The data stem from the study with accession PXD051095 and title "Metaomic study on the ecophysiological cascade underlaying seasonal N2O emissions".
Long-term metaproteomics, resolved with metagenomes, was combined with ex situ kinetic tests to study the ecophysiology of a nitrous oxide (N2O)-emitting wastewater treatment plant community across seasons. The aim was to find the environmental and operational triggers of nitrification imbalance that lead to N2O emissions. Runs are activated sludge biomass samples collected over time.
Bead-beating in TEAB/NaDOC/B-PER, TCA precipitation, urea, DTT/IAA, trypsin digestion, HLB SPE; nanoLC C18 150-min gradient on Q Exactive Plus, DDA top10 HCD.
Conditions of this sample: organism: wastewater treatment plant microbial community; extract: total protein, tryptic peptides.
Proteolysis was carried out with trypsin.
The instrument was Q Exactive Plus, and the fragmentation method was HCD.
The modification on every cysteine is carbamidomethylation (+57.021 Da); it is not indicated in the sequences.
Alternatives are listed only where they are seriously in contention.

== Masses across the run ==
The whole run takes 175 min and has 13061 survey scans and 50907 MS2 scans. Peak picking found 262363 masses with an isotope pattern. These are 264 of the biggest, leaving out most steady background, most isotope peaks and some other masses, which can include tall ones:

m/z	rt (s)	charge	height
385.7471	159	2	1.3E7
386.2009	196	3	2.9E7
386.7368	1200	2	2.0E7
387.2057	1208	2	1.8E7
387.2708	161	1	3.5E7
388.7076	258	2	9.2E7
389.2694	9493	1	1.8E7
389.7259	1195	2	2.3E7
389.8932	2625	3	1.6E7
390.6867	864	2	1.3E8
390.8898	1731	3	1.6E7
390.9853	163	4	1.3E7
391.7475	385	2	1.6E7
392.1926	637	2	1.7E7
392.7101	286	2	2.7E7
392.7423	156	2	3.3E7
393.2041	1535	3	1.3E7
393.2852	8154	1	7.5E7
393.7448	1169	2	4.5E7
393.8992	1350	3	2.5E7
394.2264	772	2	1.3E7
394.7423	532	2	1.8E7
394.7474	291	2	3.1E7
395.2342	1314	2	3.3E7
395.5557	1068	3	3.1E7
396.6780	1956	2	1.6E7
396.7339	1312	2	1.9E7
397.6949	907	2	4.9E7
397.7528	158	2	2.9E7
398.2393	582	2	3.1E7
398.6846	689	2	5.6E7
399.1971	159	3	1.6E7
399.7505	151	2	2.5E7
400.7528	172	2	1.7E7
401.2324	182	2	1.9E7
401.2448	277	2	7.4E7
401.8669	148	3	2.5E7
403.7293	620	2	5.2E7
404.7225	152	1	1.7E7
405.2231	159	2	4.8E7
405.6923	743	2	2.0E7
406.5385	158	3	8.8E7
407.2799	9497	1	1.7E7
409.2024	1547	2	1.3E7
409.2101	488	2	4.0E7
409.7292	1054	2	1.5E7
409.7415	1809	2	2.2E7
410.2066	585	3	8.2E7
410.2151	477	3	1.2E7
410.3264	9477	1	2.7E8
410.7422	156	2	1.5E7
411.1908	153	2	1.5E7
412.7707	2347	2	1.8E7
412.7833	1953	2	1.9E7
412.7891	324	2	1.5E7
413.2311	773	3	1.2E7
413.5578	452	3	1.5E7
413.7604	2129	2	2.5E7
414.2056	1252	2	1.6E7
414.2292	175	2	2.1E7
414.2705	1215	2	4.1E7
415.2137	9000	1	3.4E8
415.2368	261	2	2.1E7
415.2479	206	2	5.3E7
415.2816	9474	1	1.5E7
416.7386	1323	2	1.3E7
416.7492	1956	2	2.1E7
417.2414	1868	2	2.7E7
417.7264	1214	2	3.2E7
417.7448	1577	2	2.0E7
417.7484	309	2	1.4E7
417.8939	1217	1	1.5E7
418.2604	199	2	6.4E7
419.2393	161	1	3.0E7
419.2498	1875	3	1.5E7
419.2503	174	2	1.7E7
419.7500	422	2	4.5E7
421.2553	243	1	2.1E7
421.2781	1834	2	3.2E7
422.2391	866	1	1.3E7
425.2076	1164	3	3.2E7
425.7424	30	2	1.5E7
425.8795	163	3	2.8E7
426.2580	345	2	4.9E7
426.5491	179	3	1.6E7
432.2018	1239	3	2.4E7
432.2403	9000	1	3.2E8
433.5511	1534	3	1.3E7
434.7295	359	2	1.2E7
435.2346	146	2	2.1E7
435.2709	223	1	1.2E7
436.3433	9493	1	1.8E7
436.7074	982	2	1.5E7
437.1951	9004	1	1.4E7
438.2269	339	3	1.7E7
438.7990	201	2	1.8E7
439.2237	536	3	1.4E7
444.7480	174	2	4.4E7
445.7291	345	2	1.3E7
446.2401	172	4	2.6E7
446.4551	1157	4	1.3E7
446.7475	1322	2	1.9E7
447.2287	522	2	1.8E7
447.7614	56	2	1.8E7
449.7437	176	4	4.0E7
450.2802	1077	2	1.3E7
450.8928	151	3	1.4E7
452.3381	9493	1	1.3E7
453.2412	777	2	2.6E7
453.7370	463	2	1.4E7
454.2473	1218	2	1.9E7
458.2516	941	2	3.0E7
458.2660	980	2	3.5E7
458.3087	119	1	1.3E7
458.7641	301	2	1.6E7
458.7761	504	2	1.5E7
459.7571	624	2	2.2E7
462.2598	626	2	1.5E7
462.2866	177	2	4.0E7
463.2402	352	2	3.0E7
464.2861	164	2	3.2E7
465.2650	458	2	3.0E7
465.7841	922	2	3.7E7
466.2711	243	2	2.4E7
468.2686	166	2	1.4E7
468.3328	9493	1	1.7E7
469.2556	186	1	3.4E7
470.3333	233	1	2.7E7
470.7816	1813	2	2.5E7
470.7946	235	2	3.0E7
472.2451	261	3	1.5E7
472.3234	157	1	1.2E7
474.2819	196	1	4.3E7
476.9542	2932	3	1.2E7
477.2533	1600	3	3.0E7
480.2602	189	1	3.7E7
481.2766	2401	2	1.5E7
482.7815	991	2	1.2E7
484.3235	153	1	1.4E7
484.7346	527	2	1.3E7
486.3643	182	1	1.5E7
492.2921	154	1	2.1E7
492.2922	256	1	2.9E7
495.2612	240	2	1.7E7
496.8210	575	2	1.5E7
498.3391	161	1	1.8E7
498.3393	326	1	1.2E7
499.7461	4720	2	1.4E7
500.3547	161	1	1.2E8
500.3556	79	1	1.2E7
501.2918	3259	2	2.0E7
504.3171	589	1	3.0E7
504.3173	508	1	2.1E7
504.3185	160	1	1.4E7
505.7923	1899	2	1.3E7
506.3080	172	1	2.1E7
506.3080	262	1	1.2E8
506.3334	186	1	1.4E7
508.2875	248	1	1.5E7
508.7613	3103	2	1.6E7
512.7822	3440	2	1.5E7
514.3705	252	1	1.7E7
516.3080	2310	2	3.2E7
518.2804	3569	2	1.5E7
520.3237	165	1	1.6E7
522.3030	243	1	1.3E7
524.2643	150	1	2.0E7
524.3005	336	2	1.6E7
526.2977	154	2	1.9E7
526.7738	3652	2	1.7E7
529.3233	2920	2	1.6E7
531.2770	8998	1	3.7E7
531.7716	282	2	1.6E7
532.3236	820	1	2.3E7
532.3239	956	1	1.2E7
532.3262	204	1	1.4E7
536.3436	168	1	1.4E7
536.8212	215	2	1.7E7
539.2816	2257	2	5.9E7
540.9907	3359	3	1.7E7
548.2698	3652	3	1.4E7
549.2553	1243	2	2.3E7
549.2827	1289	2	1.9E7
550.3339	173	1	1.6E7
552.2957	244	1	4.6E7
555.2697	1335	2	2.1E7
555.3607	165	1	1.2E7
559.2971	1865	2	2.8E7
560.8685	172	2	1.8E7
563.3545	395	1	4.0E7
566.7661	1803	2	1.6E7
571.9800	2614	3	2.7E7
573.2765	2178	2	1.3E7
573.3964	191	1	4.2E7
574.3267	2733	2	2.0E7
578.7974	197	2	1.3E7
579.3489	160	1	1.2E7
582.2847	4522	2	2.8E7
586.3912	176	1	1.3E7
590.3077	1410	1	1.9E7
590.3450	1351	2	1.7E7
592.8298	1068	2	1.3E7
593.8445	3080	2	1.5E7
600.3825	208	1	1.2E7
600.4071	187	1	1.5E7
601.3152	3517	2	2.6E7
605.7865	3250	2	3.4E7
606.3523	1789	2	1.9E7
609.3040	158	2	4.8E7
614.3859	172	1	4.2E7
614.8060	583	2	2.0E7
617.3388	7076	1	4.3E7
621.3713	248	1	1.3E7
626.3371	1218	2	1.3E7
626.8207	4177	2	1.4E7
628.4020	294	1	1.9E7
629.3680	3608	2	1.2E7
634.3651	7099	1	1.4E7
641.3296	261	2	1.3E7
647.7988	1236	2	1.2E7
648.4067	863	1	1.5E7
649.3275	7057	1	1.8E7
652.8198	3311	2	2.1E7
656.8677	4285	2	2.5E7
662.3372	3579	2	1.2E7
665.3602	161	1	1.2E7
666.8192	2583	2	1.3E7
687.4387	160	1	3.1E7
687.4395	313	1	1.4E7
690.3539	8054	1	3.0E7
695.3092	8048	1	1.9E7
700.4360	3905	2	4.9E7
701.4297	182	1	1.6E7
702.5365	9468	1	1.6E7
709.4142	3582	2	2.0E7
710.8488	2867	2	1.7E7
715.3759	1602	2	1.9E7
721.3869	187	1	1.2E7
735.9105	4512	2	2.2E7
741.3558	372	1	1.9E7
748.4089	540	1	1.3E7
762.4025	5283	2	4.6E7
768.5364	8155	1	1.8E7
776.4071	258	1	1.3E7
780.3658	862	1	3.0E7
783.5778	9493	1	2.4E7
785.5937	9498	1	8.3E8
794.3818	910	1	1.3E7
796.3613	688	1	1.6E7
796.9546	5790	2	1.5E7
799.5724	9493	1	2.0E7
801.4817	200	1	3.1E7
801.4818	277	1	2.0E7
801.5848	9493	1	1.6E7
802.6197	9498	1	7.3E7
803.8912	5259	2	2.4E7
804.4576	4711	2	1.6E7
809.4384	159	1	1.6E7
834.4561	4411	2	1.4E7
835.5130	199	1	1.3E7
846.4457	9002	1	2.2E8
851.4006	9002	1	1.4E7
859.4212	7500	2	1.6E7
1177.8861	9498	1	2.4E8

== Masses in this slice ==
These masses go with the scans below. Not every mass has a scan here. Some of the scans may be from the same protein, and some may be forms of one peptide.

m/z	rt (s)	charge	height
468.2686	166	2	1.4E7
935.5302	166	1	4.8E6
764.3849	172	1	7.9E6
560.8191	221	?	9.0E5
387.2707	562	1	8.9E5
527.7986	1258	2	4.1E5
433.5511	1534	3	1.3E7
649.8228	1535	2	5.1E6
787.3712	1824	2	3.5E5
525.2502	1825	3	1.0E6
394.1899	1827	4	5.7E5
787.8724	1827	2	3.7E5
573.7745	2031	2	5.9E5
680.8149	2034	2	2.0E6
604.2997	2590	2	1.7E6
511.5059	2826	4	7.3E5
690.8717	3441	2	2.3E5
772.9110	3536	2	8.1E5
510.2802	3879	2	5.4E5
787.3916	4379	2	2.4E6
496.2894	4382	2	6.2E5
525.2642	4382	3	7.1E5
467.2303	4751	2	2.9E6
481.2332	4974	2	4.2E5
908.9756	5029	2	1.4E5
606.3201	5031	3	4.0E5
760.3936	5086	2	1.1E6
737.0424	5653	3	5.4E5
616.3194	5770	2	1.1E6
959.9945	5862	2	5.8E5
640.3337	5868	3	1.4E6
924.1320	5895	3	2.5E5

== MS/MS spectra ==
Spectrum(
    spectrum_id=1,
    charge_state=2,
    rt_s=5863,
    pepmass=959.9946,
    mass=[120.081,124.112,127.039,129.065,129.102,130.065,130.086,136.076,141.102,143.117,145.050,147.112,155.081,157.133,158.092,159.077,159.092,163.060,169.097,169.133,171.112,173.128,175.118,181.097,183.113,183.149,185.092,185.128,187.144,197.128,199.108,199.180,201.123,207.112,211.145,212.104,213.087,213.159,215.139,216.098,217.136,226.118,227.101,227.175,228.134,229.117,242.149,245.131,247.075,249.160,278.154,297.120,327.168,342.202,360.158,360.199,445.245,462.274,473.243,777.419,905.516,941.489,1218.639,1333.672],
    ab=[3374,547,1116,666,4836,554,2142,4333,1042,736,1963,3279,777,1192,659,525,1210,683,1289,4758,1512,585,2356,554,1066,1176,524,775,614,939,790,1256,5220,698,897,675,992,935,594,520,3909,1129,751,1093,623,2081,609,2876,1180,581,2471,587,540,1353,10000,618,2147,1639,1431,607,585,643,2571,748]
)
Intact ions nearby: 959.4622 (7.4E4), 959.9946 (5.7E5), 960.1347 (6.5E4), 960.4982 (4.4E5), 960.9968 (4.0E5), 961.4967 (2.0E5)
Suggested sequence: LMDIIDPTDKTVDALMK, moderate, 70%; alternatively LMDILDPTDKTVDALMK, very low, 30%
These differ only by I and L, which have the same mass.
Protein: Small ribosomal subunit protein uS10 (rpsJ, A0A5S4EL21, Candidatus Accumulibacter)
Ions assigned for the first candidate: 129.102 y1-H2O, 130.086 y1-NH3, 147.112 y1, 217.136 a2, 245.131 b2, 278.154 y2, 342.202 int(DII), 360.158 b3, 445.245 y4-NH3, 462.274 y4, 473.243 b4, 777.419 y7, 905.516 y8, 1218.639 y11, 1333.672 y12

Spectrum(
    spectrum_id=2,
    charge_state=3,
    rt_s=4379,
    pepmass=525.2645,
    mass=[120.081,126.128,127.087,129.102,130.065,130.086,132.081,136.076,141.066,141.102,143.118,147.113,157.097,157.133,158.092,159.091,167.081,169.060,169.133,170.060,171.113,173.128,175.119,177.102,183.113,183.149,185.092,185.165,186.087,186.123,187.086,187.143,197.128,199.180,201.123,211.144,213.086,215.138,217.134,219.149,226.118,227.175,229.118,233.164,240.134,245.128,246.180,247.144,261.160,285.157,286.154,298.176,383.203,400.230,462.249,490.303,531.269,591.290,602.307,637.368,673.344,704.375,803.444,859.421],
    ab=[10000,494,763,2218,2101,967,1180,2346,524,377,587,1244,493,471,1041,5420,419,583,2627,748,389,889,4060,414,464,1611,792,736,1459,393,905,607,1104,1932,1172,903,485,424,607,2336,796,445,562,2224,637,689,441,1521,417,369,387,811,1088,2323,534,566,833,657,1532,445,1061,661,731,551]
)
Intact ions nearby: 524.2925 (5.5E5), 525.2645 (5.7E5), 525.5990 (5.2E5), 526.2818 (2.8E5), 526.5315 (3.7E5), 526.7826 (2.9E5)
Suggested sequence: ANVETTVWAAMPQR, very high, 99%
Protein: Hydroxylamine oxidoreductase (SAMN05216334_1554, A0A1H5YFG4, Nitrosomonas ureae)
Ions assigned: 158.092 a2, 159.091 immonium W, 169.060 b2-NH3, 175.119 y1, 186.087 b2, 285.157 b3, 286.154 y2-NH3, 383.203 y3-NH3, 400.230 y3, 531.269 y4, 602.307 y5, 673.344 y6, 859.421 y7

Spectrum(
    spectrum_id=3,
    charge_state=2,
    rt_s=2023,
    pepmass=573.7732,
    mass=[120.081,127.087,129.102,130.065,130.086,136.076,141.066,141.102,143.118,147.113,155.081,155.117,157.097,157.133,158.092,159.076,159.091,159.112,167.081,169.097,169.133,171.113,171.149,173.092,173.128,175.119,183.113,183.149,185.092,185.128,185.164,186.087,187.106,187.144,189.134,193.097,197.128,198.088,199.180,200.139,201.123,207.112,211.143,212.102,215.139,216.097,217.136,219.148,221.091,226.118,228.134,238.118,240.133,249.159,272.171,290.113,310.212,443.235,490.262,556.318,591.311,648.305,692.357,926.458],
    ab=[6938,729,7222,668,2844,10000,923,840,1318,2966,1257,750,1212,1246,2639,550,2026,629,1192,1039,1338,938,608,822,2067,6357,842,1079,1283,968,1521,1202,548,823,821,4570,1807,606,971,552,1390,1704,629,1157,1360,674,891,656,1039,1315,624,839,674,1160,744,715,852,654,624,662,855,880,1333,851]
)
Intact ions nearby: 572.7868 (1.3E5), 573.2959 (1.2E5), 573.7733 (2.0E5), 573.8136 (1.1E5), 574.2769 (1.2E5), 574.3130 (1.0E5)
Suggested sequence: PSAGWSSGGGAGR, low, 40%
Protein: Glycine rich protein (IPN02_16070, A0A936NDG8, Candidatus Neomicrothrix), if the peptide is right
Ions assigned: 157.097 a2, 158.092 y1-NH3, 159.091 immonium W, 167.081 b2-H2O, 175.119 y1, 185.092 b2, 228.134 a3, 238.118 b3-H2O, 648.305 y8

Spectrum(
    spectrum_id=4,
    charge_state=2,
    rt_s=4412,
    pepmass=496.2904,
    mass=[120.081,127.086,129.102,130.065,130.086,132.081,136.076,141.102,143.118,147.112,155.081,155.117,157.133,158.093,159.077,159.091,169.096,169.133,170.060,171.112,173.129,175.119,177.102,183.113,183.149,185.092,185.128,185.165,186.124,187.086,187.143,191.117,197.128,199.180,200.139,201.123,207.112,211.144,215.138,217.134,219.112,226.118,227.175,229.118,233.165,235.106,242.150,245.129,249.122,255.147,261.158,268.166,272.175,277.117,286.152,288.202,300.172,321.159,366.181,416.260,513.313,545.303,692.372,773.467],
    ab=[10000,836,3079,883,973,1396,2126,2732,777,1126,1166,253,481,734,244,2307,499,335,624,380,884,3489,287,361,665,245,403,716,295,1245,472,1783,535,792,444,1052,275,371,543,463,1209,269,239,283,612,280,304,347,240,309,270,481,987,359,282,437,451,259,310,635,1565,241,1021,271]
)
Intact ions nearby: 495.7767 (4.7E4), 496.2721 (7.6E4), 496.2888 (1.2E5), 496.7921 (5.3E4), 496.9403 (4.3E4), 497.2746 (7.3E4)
Suggested sequence: KGLFLEAGR as its M+1 isotope, moderate, 65%
Protein: Dihydroxy-acid dehydratase (ilvD, A0ABX1U241, Candidatus Accumulibacter), if the peptide is right
Ions assigned: 120.081 immonium F, 158.093 y1-NH3, 169.096 b2-NH3, 175.119 y1, 186.124 b2, 286.152 y3-NH3, 545.303 y5, 692.372 y6

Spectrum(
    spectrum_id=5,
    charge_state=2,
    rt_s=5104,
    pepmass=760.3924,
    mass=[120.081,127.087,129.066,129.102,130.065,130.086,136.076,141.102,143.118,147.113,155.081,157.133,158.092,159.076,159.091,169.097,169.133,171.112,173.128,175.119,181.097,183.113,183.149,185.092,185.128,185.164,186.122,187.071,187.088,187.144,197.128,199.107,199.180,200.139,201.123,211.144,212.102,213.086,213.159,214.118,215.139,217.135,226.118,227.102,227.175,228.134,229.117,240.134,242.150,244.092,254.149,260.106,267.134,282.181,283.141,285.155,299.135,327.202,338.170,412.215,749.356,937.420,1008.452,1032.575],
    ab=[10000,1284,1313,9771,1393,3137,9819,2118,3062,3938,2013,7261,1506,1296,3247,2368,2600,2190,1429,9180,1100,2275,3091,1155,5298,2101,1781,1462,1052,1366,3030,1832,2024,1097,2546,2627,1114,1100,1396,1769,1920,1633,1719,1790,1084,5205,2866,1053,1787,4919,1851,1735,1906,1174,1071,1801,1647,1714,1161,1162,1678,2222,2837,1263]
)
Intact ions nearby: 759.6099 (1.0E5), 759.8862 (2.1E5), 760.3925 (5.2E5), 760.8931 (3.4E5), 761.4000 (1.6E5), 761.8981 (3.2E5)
Suggested sequence: AILNVAGMGPFSADR as its M+1 isotope, low, 60%
Protein: Alpha-1,4 glucan phosphorylase (malP_2, A0A080LVW7, Candidatus Accumulibacter), if the peptide is right
Ions assigned: 120.081 immonium F, 157.133 a2, 158.092 y1-NH3, 175.119 y1, 185.128 b2, 228.134 int(VAG), 260.106 int(AGM), 285.155 int(NVA), 327.202 int(LNV), 749.356 y7, 937.420 y9, 1008.452 y10

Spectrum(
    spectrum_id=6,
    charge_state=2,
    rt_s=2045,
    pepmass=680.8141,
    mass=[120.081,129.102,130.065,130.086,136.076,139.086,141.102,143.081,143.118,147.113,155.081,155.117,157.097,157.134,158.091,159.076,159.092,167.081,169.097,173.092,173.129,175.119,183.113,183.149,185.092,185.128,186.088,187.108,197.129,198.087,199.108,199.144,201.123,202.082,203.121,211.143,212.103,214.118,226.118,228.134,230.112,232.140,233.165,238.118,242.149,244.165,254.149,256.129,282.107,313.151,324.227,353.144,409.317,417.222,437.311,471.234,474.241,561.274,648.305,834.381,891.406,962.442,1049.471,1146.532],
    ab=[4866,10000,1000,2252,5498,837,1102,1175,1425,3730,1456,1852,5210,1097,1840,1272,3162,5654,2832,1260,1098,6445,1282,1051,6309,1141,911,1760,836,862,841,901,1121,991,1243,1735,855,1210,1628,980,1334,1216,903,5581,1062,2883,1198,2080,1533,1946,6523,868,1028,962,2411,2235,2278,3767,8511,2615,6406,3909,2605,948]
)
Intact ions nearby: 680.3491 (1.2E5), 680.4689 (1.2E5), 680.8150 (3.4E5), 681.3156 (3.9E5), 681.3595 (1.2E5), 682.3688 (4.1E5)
Suggested sequence: VDPSAGWSSGGGAGR, very high, 99%
Protein: Glycine rich protein (IPN02_16070, A0A936NDG8, Candidatus Neomicrothrix)
Ions assigned: 158.091 y1-NH3, 159.092 immonium W, 175.119 y1, 186.088 int(GGA), 187.108 a2, 202.082 int(SGG), 232.140 y2, 238.118 int(PSA-H2O), 256.129 int(PSA), 313.151 int(PSAG), 417.222 y5, 474.241 y6, 561.274 y7, 648.305 y8, 834.381 y9, 891.406 y10, 962.442 y11, 1049.471 y12, 1146.532 y13

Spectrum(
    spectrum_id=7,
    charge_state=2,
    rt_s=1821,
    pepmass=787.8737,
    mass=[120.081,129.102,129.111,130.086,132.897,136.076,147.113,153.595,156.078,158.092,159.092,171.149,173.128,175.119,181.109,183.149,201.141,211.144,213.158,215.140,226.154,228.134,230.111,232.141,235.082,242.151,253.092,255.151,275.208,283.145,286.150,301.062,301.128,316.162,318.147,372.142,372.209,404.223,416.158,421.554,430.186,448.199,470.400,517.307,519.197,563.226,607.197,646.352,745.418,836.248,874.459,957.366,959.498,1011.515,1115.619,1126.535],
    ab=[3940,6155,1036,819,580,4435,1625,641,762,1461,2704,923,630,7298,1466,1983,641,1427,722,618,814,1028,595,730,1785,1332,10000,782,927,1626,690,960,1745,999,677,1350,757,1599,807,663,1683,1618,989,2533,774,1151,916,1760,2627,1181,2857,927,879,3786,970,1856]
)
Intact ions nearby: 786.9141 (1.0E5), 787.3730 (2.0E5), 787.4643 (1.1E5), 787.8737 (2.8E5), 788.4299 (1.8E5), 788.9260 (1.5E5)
Suggested sequence: FYHDHEVEIATGR as its M+1 isotope, very high, 99%
Protein: DUF1264 domain-containing protein (NSPZN2_11563, A0ABM8QW35, Nitrospira defluvii)
Ions assigned: 120.081 immonium F, 136.076 immonium Y, 158.092 y1-NH3, 175.119 y1, 230.111 int(ATG), 232.141 y2, 253.092 int(HD), 283.145 a2, 301.128 int(YH), 316.162 y3-NH3, 404.223 y4, 416.158 int(YHD), 430.186 b3-H2O, 448.199 b3, 517.307 y5, 519.197 int(HDHE), 563.226 b4, 646.352 y6, 745.418 y7, 874.459 y8, 1011.515 y9, 1126.535 y10

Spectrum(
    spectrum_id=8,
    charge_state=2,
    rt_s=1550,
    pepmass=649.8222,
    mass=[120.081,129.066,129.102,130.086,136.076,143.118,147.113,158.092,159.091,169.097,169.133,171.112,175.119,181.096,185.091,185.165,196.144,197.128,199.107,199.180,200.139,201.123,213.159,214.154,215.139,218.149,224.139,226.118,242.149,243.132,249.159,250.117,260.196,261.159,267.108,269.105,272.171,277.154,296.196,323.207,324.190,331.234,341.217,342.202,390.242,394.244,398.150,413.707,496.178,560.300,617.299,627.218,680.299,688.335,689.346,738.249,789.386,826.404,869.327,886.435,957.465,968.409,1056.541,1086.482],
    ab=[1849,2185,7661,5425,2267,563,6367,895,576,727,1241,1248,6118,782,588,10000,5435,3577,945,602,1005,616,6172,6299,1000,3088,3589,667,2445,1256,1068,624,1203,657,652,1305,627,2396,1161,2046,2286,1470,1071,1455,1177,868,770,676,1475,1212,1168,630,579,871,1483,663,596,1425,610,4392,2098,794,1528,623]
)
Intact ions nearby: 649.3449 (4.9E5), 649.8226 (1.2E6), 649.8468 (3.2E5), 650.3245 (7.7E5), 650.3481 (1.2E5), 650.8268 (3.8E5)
Suggested sequence: VLEMHENDLAK, very high, 99%
Protein: Hydroxylamine oxidoreductase (SAMN05216334_1554, A0A1H5YFG4, Nitrosomonas ureae)
Ions assigned: 129.102 y1-H2O, 130.086 y1-NH3, 147.113 y1, 185.165 a2, 200.139 y2-H2O, 201.123 y2-NH3, 213.159 b2, 218.149 y2, 324.190 b3-H2O, 331.234 y3, 342.202 b3, 398.150 int(EMH), 413.707 y7 2+, 496.178 int(HEND), 560.300 y5, 689.346 y6, 826.404 y7, 968.409 b8, 1086.482 y9

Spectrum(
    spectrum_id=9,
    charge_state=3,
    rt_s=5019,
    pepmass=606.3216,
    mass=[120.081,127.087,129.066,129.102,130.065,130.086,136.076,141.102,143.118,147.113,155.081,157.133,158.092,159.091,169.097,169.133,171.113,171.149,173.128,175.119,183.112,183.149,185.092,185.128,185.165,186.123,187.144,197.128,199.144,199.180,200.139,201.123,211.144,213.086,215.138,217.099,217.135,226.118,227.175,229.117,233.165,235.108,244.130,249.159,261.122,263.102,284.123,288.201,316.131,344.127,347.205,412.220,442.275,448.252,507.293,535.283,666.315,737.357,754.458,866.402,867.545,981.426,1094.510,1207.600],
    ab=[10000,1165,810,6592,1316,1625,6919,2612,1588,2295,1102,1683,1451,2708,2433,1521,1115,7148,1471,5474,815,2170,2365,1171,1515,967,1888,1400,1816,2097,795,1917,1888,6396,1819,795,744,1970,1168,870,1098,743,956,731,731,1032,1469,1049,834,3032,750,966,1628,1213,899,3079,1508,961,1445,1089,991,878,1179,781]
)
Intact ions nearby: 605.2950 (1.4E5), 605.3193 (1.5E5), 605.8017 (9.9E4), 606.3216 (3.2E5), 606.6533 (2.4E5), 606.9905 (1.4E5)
Suggested sequence: VVPADKLLDEAMSTATR, very high, 99%
Protein: Enoyl-CoA hydratase (E4Q23_09340, A0ABX1TUQ8, Candidatus Accumulibacter)
Ions assigned: 158.092 y1-NH3, 171.149 a2, 175.119 y1, 199.144 b2, 284.123 int(PAD), 347.205 y3, 412.220 int(PADK), 448.252 y4, 535.283 y5, 666.315 y6, 737.357 y7, 866.402 y8, 981.426 y9, 1094.510 y10, 1207.600 y11

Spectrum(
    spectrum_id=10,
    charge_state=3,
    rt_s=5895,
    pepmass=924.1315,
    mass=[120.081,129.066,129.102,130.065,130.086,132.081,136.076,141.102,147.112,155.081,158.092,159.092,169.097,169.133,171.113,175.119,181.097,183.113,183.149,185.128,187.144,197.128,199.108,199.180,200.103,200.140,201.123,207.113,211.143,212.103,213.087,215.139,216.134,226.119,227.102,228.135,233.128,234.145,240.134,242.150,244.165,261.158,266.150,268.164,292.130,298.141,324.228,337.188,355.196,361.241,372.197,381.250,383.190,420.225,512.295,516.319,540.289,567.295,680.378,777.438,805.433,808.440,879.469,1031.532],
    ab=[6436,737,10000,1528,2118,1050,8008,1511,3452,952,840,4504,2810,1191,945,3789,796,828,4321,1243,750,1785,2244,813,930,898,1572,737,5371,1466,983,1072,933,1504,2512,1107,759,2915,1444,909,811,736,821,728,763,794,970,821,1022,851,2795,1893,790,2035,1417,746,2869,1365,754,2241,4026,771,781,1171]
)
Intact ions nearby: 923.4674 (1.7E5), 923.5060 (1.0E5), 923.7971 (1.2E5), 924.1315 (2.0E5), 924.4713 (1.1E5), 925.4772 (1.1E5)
Suggested sequence: TNRPAPPAPEKEGYAYFAQLFWSK as its M+2 isotope, high, 90%
Protein: Hydroxylamine oxidoreductase (SAMN05216334_1554, A0A1H5YFG4, Nitrosomonas ureae)
Ions assigned: 120.081 immonium F, 129.102 y1-H2O, 130.086 y1-NH3, 136.076 immonium Y, 147.112 y1, 159.092 immonium W, 216.134 y2-H2O, 234.145 y2, 266.150 int(PAP), 292.130 int(GYA), 298.141 int(APE), 337.188 int(APPA), 355.196 int(PEK), 372.197 b3, 420.225 y3, 512.295 a5, 540.289 b5, 567.295 y4, 680.378 y5, 777.438 a8, 805.433 b8, 808.440 y6, 879.469 y7, 1031.532 b10

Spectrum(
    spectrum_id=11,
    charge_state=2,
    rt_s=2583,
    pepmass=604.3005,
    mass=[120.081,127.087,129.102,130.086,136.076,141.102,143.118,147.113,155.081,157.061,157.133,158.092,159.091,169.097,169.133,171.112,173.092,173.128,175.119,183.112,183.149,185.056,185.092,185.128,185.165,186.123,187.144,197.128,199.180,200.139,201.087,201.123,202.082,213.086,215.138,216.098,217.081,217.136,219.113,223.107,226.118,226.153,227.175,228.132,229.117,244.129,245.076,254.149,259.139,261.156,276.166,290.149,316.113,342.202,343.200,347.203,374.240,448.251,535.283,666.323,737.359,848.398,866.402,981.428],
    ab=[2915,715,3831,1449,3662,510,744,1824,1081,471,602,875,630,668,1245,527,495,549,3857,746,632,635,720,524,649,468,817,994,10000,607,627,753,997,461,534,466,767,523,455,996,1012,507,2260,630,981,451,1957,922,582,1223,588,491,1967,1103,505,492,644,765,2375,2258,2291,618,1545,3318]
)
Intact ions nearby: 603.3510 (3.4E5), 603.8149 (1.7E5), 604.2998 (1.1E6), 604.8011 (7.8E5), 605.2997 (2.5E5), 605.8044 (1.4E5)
Relative to scan 9, this peptide measures about 609.36 Da lighter. Recurring here: that scan's y1, y3, y4, y5, y6, y7, y8 and y9.
Suggested sequence: LLDEAMSTATR, very high, 99%
Protein: Enoyl-CoA hydratase (E4Q23_09340, A0ABX1TUQ8, Candidatus Accumulibacter)
Ions assigned: 155.081 int(TA-H2O), 158.092 y1-NH3, 173.092 int(TA), 175.119 y1, 199.180 a2, 201.087 int(EA), 201.123 int(LD-CO), 217.081 int(DE-CO), 227.175 b2, 229.117 int(LD), 245.076 int(DE), 259.139 y2-NH3, 276.166 y2, 316.113 int(DEA), 342.202 b3, 347.203 y3, 448.251 y4, 535.283 y5, 666.323 y6, 737.359 y7, 848.398 y8-H2O, 866.402 y8, 981.428 y9

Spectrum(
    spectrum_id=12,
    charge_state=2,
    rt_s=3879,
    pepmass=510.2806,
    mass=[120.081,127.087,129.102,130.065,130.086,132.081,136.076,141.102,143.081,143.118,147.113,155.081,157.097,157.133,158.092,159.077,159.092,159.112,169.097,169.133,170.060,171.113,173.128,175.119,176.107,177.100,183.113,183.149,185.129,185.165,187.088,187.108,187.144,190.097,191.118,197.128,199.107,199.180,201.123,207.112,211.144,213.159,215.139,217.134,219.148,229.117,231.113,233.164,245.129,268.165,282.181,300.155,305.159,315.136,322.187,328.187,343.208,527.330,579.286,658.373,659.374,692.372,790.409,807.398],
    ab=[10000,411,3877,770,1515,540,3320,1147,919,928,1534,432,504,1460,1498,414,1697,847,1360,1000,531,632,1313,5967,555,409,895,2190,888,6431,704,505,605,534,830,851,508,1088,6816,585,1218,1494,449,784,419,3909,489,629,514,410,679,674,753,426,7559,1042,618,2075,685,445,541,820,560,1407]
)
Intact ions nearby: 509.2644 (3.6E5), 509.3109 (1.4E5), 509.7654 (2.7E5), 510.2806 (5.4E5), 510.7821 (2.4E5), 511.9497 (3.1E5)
Suggested sequence: VIDLAADFR, high, 95%
Protein: N-acetyl-gamma-glutamyl-phosphate reductase (argC, A0A285C026, Nitrosomonas ureae)
Ions assigned: 120.081 immonium F, 158.092 y1-NH3, 175.119 y1, 185.165 a2, 213.159 b2, 300.155 int(DLA), 305.159 y2-NH3, 322.187 y2, 328.187 b3, 579.286 y5, 692.372 y6, 807.398 y7

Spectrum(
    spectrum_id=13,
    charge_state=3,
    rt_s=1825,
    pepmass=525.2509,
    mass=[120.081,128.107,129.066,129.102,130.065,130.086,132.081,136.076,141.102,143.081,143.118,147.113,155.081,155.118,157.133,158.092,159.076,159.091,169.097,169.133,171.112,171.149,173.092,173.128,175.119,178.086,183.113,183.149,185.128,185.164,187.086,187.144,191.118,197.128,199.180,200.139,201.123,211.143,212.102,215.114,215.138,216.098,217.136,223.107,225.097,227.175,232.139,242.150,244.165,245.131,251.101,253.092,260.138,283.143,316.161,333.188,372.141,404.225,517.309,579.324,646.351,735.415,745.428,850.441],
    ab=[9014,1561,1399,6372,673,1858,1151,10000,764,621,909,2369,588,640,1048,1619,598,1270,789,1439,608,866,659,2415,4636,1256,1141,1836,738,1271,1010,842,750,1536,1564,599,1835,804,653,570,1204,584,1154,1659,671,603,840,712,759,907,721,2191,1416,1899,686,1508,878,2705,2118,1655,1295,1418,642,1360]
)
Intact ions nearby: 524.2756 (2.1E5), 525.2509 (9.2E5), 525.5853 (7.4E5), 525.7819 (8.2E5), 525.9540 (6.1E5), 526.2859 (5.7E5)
Suggested sequence: FYHDHEVEIATGR, very high, 99%
Protein: DUF1264 domain-containing protein (NSPZN2_11563, A0ABM8QW35, Nitrospira defluvii)
Ions assigned: 120.081 immonium F, 136.076 immonium Y, 158.092 y1-NH3, 175.119 y1, 215.114 y2-NH3, 232.139 y2, 283.143 a2, 316.161 y3-NH3, 333.188 y3, 404.225 y4, 517.309 y5, 646.351 y6

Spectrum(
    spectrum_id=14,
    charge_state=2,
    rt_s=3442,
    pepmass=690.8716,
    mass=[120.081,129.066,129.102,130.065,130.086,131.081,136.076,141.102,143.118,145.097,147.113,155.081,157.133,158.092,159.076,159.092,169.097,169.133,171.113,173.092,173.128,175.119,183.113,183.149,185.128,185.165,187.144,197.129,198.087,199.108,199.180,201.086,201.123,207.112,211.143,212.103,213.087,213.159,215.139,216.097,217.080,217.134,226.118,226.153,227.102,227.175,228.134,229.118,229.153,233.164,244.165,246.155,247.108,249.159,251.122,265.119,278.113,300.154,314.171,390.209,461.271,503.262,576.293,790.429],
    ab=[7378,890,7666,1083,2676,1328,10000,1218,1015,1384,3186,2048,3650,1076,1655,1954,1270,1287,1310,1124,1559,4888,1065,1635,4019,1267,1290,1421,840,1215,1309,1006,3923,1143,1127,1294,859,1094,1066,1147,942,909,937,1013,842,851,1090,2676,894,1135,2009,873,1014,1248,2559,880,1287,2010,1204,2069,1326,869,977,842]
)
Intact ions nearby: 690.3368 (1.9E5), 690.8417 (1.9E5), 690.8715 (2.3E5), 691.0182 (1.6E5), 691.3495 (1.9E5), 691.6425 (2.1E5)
Suggested sequence: LAEYILTNSEVK as its M+1 isotope, low, 55%
Protein: Cytochrome c551 (SAMN06296273_2117, A0A285BZL1, Nitrosomonas ureae), if the peptide is right
Ions assigned: 129.102 y1-H2O, 130.086 y1-NH3, 136.076 immonium Y, 147.113 y1, 157.133 a2, 185.128 b2, 229.153 y2-NH3, 314.171 b3, 576.293 y5, 790.429 y7

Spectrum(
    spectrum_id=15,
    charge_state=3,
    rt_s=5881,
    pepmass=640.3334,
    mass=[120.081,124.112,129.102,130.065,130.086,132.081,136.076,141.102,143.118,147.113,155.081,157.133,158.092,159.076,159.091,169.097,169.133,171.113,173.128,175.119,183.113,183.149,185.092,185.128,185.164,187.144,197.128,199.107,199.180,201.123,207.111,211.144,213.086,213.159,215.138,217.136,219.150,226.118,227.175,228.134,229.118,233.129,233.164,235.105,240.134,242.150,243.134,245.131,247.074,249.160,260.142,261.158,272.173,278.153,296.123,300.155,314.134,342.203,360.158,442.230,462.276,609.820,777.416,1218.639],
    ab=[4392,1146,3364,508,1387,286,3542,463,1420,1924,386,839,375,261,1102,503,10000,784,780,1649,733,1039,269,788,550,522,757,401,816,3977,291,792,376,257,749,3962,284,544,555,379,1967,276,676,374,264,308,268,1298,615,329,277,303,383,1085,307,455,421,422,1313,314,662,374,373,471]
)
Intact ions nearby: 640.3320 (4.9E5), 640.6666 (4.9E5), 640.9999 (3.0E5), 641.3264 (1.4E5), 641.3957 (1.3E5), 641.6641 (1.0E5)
Suggested sequence: LMDIIDPTDKTVDALMK, low, 60%; alternatively LMDILDPTDKTVDALMK, very low, 25%
These differ only by I and L, which have the same mass.
Protein: Small ribosomal subunit protein uS10 (rpsJ, A0A5S4EL21, Candidatus Accumulibacter)
Ions assigned for the first candidate: 129.102 y1-H2O, 130.086 y1-NH3, 147.113 y1, 217.136 a2, 245.131 b2, 260.142 y2-H2O, 278.153 y2, 360.158 b3, 462.276 y4, 609.820 y11 2+, 777.416 y7, 1218.639 y11

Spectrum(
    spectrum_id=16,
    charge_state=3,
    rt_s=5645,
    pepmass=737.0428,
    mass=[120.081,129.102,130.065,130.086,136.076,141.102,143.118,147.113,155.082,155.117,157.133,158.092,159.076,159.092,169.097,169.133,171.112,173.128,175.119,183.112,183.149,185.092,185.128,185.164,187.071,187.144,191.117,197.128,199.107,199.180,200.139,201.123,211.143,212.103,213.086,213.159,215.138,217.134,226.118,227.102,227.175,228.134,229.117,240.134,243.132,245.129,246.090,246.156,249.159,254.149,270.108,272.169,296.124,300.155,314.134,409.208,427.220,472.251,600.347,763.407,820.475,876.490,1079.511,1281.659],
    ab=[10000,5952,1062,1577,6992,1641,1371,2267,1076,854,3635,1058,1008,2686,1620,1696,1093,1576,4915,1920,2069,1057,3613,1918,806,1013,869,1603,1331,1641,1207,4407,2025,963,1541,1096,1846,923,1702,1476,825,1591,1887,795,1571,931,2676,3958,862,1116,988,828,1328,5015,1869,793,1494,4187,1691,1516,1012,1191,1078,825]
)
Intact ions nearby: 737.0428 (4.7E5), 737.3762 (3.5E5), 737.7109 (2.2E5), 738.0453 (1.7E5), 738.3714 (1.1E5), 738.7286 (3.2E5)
Suggested sequence: IADLESAIDSGGGFLYKPEAR, high, 90%
Protein: Cytochrome bc1 complex Rieske iron-sulfur subunit (BN381_450009, R4Z1U6, Candidatus Neomicrothrix)
Ions assigned: 120.081 immonium F, 136.076 immonium Y, 157.133 a2, 158.092 y1-NH3, 175.119 y1, 185.128 b2, 246.156 y2, 300.155 b3, 472.251 y4, 600.347 y5, 763.407 y6, 876.490 y7, 1281.659 y12

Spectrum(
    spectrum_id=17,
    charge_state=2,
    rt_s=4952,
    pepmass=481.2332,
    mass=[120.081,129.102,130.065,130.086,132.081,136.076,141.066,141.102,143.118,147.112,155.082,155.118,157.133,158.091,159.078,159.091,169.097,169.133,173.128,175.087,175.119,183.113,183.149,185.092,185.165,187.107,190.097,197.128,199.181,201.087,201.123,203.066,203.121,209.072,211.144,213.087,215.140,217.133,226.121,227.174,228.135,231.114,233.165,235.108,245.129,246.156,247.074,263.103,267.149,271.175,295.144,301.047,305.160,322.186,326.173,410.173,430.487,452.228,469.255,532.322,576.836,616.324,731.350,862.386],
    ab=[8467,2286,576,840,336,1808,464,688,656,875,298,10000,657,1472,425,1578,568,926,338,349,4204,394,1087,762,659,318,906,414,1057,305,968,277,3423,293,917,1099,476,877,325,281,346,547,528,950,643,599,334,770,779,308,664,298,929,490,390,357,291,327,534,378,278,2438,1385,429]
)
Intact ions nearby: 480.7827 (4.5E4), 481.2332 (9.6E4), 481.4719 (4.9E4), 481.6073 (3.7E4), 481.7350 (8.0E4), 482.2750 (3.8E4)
Suggested sequence: VMDFFFR, high, 95%
Protein: Poly(3-hydroxyalkanoate) polymerase subunit PhaE (E4Q23_03970, A0ABX1TRX7, Candidatus Accumulibacter)
Ions assigned: 120.081 immonium F, 158.091 y1-NH3, 175.119 y1, 203.121 a2, 231.114 b2, 305.160 y2-NH3, 322.186 y2, 410.173 int(DFF), 452.228 y3-NH3, 469.255 y3, 616.324 y4, 731.350 y5, 862.386 y6

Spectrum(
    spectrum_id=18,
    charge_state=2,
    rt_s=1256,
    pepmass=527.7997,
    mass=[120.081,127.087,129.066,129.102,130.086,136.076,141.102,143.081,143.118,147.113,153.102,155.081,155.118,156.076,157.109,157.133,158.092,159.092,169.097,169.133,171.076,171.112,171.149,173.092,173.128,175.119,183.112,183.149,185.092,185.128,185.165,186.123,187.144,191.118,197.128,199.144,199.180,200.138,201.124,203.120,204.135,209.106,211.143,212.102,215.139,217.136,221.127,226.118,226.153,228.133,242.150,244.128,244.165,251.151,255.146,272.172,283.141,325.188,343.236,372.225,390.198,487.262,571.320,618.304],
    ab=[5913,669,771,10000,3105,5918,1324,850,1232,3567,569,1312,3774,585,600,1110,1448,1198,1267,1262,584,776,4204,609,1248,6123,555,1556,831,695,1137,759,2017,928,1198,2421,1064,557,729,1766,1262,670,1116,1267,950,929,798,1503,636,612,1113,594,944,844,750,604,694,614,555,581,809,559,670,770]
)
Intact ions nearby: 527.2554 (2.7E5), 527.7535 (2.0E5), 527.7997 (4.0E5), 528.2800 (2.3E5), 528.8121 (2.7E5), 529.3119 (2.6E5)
Suggested sequence: VVAPNLEANK, low, 60%
Protein: Poly(3-hydroxyalkanoate) polymerase subunit PhaE (E4Q23_03970, A0ABX1TRX7, Candidatus Accumulibacter), if the peptide is right
Ions assigned: 129.102 y1-H2O, 130.086 y1-NH3, 147.113 y1, 171.149 a2, 199.144 b2, 244.128 y2-NH3

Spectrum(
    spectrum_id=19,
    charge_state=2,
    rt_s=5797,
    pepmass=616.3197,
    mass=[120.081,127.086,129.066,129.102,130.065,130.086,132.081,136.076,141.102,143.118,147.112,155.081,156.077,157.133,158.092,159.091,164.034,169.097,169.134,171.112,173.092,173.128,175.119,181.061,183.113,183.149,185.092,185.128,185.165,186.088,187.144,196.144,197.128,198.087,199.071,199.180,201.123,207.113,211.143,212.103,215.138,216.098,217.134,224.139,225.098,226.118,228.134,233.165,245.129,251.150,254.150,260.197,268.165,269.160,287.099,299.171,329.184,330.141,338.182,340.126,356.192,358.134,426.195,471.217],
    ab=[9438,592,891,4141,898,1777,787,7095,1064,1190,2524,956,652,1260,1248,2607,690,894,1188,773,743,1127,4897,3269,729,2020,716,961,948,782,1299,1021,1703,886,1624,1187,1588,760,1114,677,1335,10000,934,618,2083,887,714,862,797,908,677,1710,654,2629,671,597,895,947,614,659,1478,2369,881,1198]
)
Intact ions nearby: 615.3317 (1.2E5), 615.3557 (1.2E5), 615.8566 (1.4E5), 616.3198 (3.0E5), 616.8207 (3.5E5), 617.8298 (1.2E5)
Suggested sequence: SQLTAFIDSHL, low, 50%; alternatively SQLTAFIDSHI, low, 50%
These differ only by I and L, which have the same mass.
Protein: Thioredoxin (SAMN06296273_0560, A0A285BV09, Nitrosomonas ureae)
Ions assigned for the first candidate: 120.081 immonium F, 198.087 b2-H2O, 199.071 b2-NH3, 216.098 b2, 251.150 y2-H2O, 269.160 y2, 329.184 b3, 338.182 y3-H2O, 340.126 int(DSH), 356.192 y3, 471.217 y4

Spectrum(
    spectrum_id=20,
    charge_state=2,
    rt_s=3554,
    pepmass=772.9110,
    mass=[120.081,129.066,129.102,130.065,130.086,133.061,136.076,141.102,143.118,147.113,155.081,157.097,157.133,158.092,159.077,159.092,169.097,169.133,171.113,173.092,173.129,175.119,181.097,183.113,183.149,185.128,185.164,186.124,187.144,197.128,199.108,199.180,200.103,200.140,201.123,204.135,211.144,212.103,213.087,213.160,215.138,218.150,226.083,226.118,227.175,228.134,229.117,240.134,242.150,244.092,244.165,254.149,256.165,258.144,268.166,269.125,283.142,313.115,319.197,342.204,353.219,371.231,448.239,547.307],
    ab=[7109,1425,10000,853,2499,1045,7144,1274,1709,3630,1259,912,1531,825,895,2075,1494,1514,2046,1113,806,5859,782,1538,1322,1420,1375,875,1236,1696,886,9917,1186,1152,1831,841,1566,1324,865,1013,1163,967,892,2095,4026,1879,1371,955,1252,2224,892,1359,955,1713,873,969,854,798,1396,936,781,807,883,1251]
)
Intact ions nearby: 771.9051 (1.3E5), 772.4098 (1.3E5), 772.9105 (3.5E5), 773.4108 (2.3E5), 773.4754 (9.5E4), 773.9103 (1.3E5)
Suggested sequence: LIDQSAQEIVETAK, very high, 99%
Protein: Small ribosomal subunit protein uS10 (rpsJ, A0A5S4EL21, Candidatus Accumulibacter)
Ions assigned: 129.102 y1-H2O, 130.086 y1-NH3, 147.113 y1, 199.180 a2, 200.140 y2-H2O, 201.123 y2-NH3, 218.150 y2, 227.175 b2, 319.197 y3, 342.204 b3, 448.239 y4, 547.307 y5

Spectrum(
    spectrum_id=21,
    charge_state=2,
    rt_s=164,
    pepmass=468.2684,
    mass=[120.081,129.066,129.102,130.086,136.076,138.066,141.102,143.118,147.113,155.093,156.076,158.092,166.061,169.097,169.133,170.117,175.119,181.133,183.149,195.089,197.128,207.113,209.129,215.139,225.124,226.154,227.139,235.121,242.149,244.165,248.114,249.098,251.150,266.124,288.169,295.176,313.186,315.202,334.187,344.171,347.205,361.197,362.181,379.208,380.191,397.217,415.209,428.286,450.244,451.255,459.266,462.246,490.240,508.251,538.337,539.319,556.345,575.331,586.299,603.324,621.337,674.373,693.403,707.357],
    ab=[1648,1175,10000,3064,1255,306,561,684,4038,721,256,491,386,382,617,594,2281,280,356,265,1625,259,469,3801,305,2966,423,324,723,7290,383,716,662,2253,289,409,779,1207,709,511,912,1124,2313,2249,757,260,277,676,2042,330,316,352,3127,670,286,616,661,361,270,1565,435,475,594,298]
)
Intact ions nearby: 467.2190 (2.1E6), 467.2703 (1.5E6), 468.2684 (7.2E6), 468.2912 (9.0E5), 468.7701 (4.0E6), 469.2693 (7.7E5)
Suggested sequence: GLAHELAPK, very high, 98%
Protein: Putative oxidoreductase (NITMOv2_0018, A0A0K2G7A5, Nitrospira moscoviensis)
Ions assigned: 129.102 y1-H2O, 130.086 y1-NH3, 143.118 a2, 147.113 y1, 226.154 y2-H2O, 227.139 y2-NH3, 242.149 b3, 244.165 y2, 315.202 y3, 361.197 b4-H2O, 362.181 int(HEL-H2O), 379.208 b4, 380.191 int(HEL), 428.286 y4, 459.266 precursor-H2O 2+, 490.240 b5-H2O, 508.251 b5, 539.319 y5-H2O, 603.324 b6-H2O, 621.337 b6

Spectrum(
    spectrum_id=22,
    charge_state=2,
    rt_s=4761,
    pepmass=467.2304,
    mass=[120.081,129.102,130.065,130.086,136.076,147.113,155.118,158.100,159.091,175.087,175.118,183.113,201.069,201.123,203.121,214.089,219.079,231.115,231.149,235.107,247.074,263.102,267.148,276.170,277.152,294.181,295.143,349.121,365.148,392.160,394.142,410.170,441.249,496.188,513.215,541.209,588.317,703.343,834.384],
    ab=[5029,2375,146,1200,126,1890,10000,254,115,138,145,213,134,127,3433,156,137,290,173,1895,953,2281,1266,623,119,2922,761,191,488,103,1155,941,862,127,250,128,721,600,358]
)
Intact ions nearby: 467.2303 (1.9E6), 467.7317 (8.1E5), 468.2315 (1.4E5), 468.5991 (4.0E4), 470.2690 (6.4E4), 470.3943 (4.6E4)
Suggested sequence: VMDFFFK, very high, 98%
Protein: a variant or close relative of Poly(3-hydroxyalkanoate) polymerase subunit PhaE (E4Q23_03970, A0ABX1TRX7, Candidatus Accumulibacter)
Ions assigned: 120.081 immonium F, 129.102 y1-H2O, 130.086 y1-NH3, 147.113 y1, 203.121 a2, 219.079 int(MD-CO), 231.115 b2, 235.107 int(DF-CO), 247.074 int(MD), 263.102 int(DF), 267.148 int(FF-CO), 276.170 y2-H2O, 277.152 y2-NH3, 294.181 y2, 295.143 int(FF), 394.142 int(MDF), 410.170 int(DFF), 441.249 y3, 541.209 int(MDFF), 588.317 y4, 703.343 y5, 834.384 y6

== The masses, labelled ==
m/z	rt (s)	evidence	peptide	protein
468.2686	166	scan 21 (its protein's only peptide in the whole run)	GLAHELAPK	Putative oxidoreductase (A0A0K2G7A5) (rests on one peptide)
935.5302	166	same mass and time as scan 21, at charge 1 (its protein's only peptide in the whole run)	GLAHELAPK	Putative oxidoreductase (A0A0K2G7A5) (rests on one peptide)
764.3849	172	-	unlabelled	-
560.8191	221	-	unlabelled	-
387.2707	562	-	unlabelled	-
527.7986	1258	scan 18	VVAPNLEANK (uncertain)	Poly(3-hydroxyalkanoate) polymerase subunit PhaE (A0ABX1TRX7), if the peptide is right
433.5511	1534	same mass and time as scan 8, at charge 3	VLEMHENDLAK	Hydroxylamine oxidoreductase (A0A1H5YFG4)
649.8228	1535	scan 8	VLEMHENDLAK	Hydroxylamine oxidoreductase (A0A1H5YFG4)
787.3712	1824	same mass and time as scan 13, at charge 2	FYHDHEVEIATGR	DUF1264 domain-containing protein (A0ABM8QW35)
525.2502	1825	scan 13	FYHDHEVEIATGR	DUF1264 domain-containing protein (A0ABM8QW35)
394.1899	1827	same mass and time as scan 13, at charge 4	FYHDHEVEIATGR	DUF1264 domain-containing protein (A0ABM8QW35)
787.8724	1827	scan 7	FYHDHEVEIATGR as its M+1 isotope	DUF1264 domain-containing protein (A0ABM8QW35)
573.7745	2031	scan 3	PSAGWSSGGGAGR (only a guess)	Glycine rich protein (A0A936NDG8), if the peptide is right
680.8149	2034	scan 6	VDPSAGWSSGGGAGR	Glycine rich protein (A0A936NDG8)
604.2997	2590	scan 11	LLDEAMSTATR	Enoyl-CoA hydratase (A0ABX1TUQ8)
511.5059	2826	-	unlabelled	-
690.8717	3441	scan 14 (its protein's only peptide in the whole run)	LAEYILTNSEVK as its M+1 isotope (uncertain)	Cytochrome c551 (A0A285BZL1), if the peptide is right (rests on one peptide)
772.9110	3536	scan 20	LIDQSAQEIVETAK	rpsJ
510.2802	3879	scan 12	VIDLAADFR	argC
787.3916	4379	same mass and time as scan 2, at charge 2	ANVETTVWAAMPQR	Hydroxylamine oxidoreductase (A0A1H5YFG4)
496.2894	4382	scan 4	KGLFLEAGR as its M+1 isotope (uncertain)	ilvD, if the peptide is right
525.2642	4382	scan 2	ANVETTVWAAMPQR	Hydroxylamine oxidoreductase (A0A1H5YFG4)
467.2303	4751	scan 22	VMDFFFK	a variant or close relative of Poly(3-hydroxyalkanoate) polymerase subunit PhaE (A0ABX1TRX7)
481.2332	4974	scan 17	VMDFFFR	Poly(3-hydroxyalkanoate) polymerase subunit PhaE (A0ABX1TRX7)
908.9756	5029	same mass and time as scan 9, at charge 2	VVPADKLLDEAMSTATR	Enoyl-CoA hydratase (A0ABX1TUQ8)
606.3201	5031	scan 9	VVPADKLLDEAMSTATR	Enoyl-CoA hydratase (A0ABX1TUQ8)
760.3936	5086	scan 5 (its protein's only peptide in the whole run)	AILNVAGMGPFSADR as its M+1 isotope (uncertain)	Alpha-1,4 glucan phosphorylase (A0A080LVW7), if the peptide is right (rests on one peptide)
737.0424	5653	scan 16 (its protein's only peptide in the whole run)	IADLESAIDSGGGFLYKPEAR	Cytochrome bc1 complex Rieske iron-sulfur subunit (R4Z1U6) (rests on one peptide)
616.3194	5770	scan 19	SQLTAFIDSHL (I or L uncertain)	Thioredoxin (A0A285BV09)
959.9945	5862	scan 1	LMDIIDPTDKTVDALMK (I or L uncertain)	rpsJ
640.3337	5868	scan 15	LMDIIDPTDKTVDALMK (I or L uncertain)	rpsJ
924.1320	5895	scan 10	TNRPAPPAPEKEGYAYFAQLFWSK as its M+2 isotope	Hydroxylamine oxidoreductase (A0A1H5YFG4)

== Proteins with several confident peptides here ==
- Scans 1, 15 and 20: 2 peptides of Small ribosomal subunit protein uS10 (rpsJ, A0A5S4EL21, Candidatus Accumulibacter). These scans cover residues 17-30 and 73-89 of its 103 residues.
- Scans 2, 8 and 10: 3 peptides of Hydroxylamine oxidoreductase (SAMN05216334_1554, A0A1H5YFG4, Nitrosomonas ureae). These scans cover residues 234-247, 432-455 and 466-476 of its 570 residues.
- Scans 9 and 11: 2 peptides of Enoyl-CoA hydratase (E4Q23_09340, A0ABX1TUQ8, Candidatus Accumulibacter). These scans cover residues 180-196 of its 251 residues.
- Scans 17 and 22: 2 peptides of Poly(3-hydroxyalkanoate) polymerase subunit PhaE (E4Q23_03970, A0ABX1TRX7, Candidatus Accumulibacter) or of its close relatives. Scan 18 may belong here too.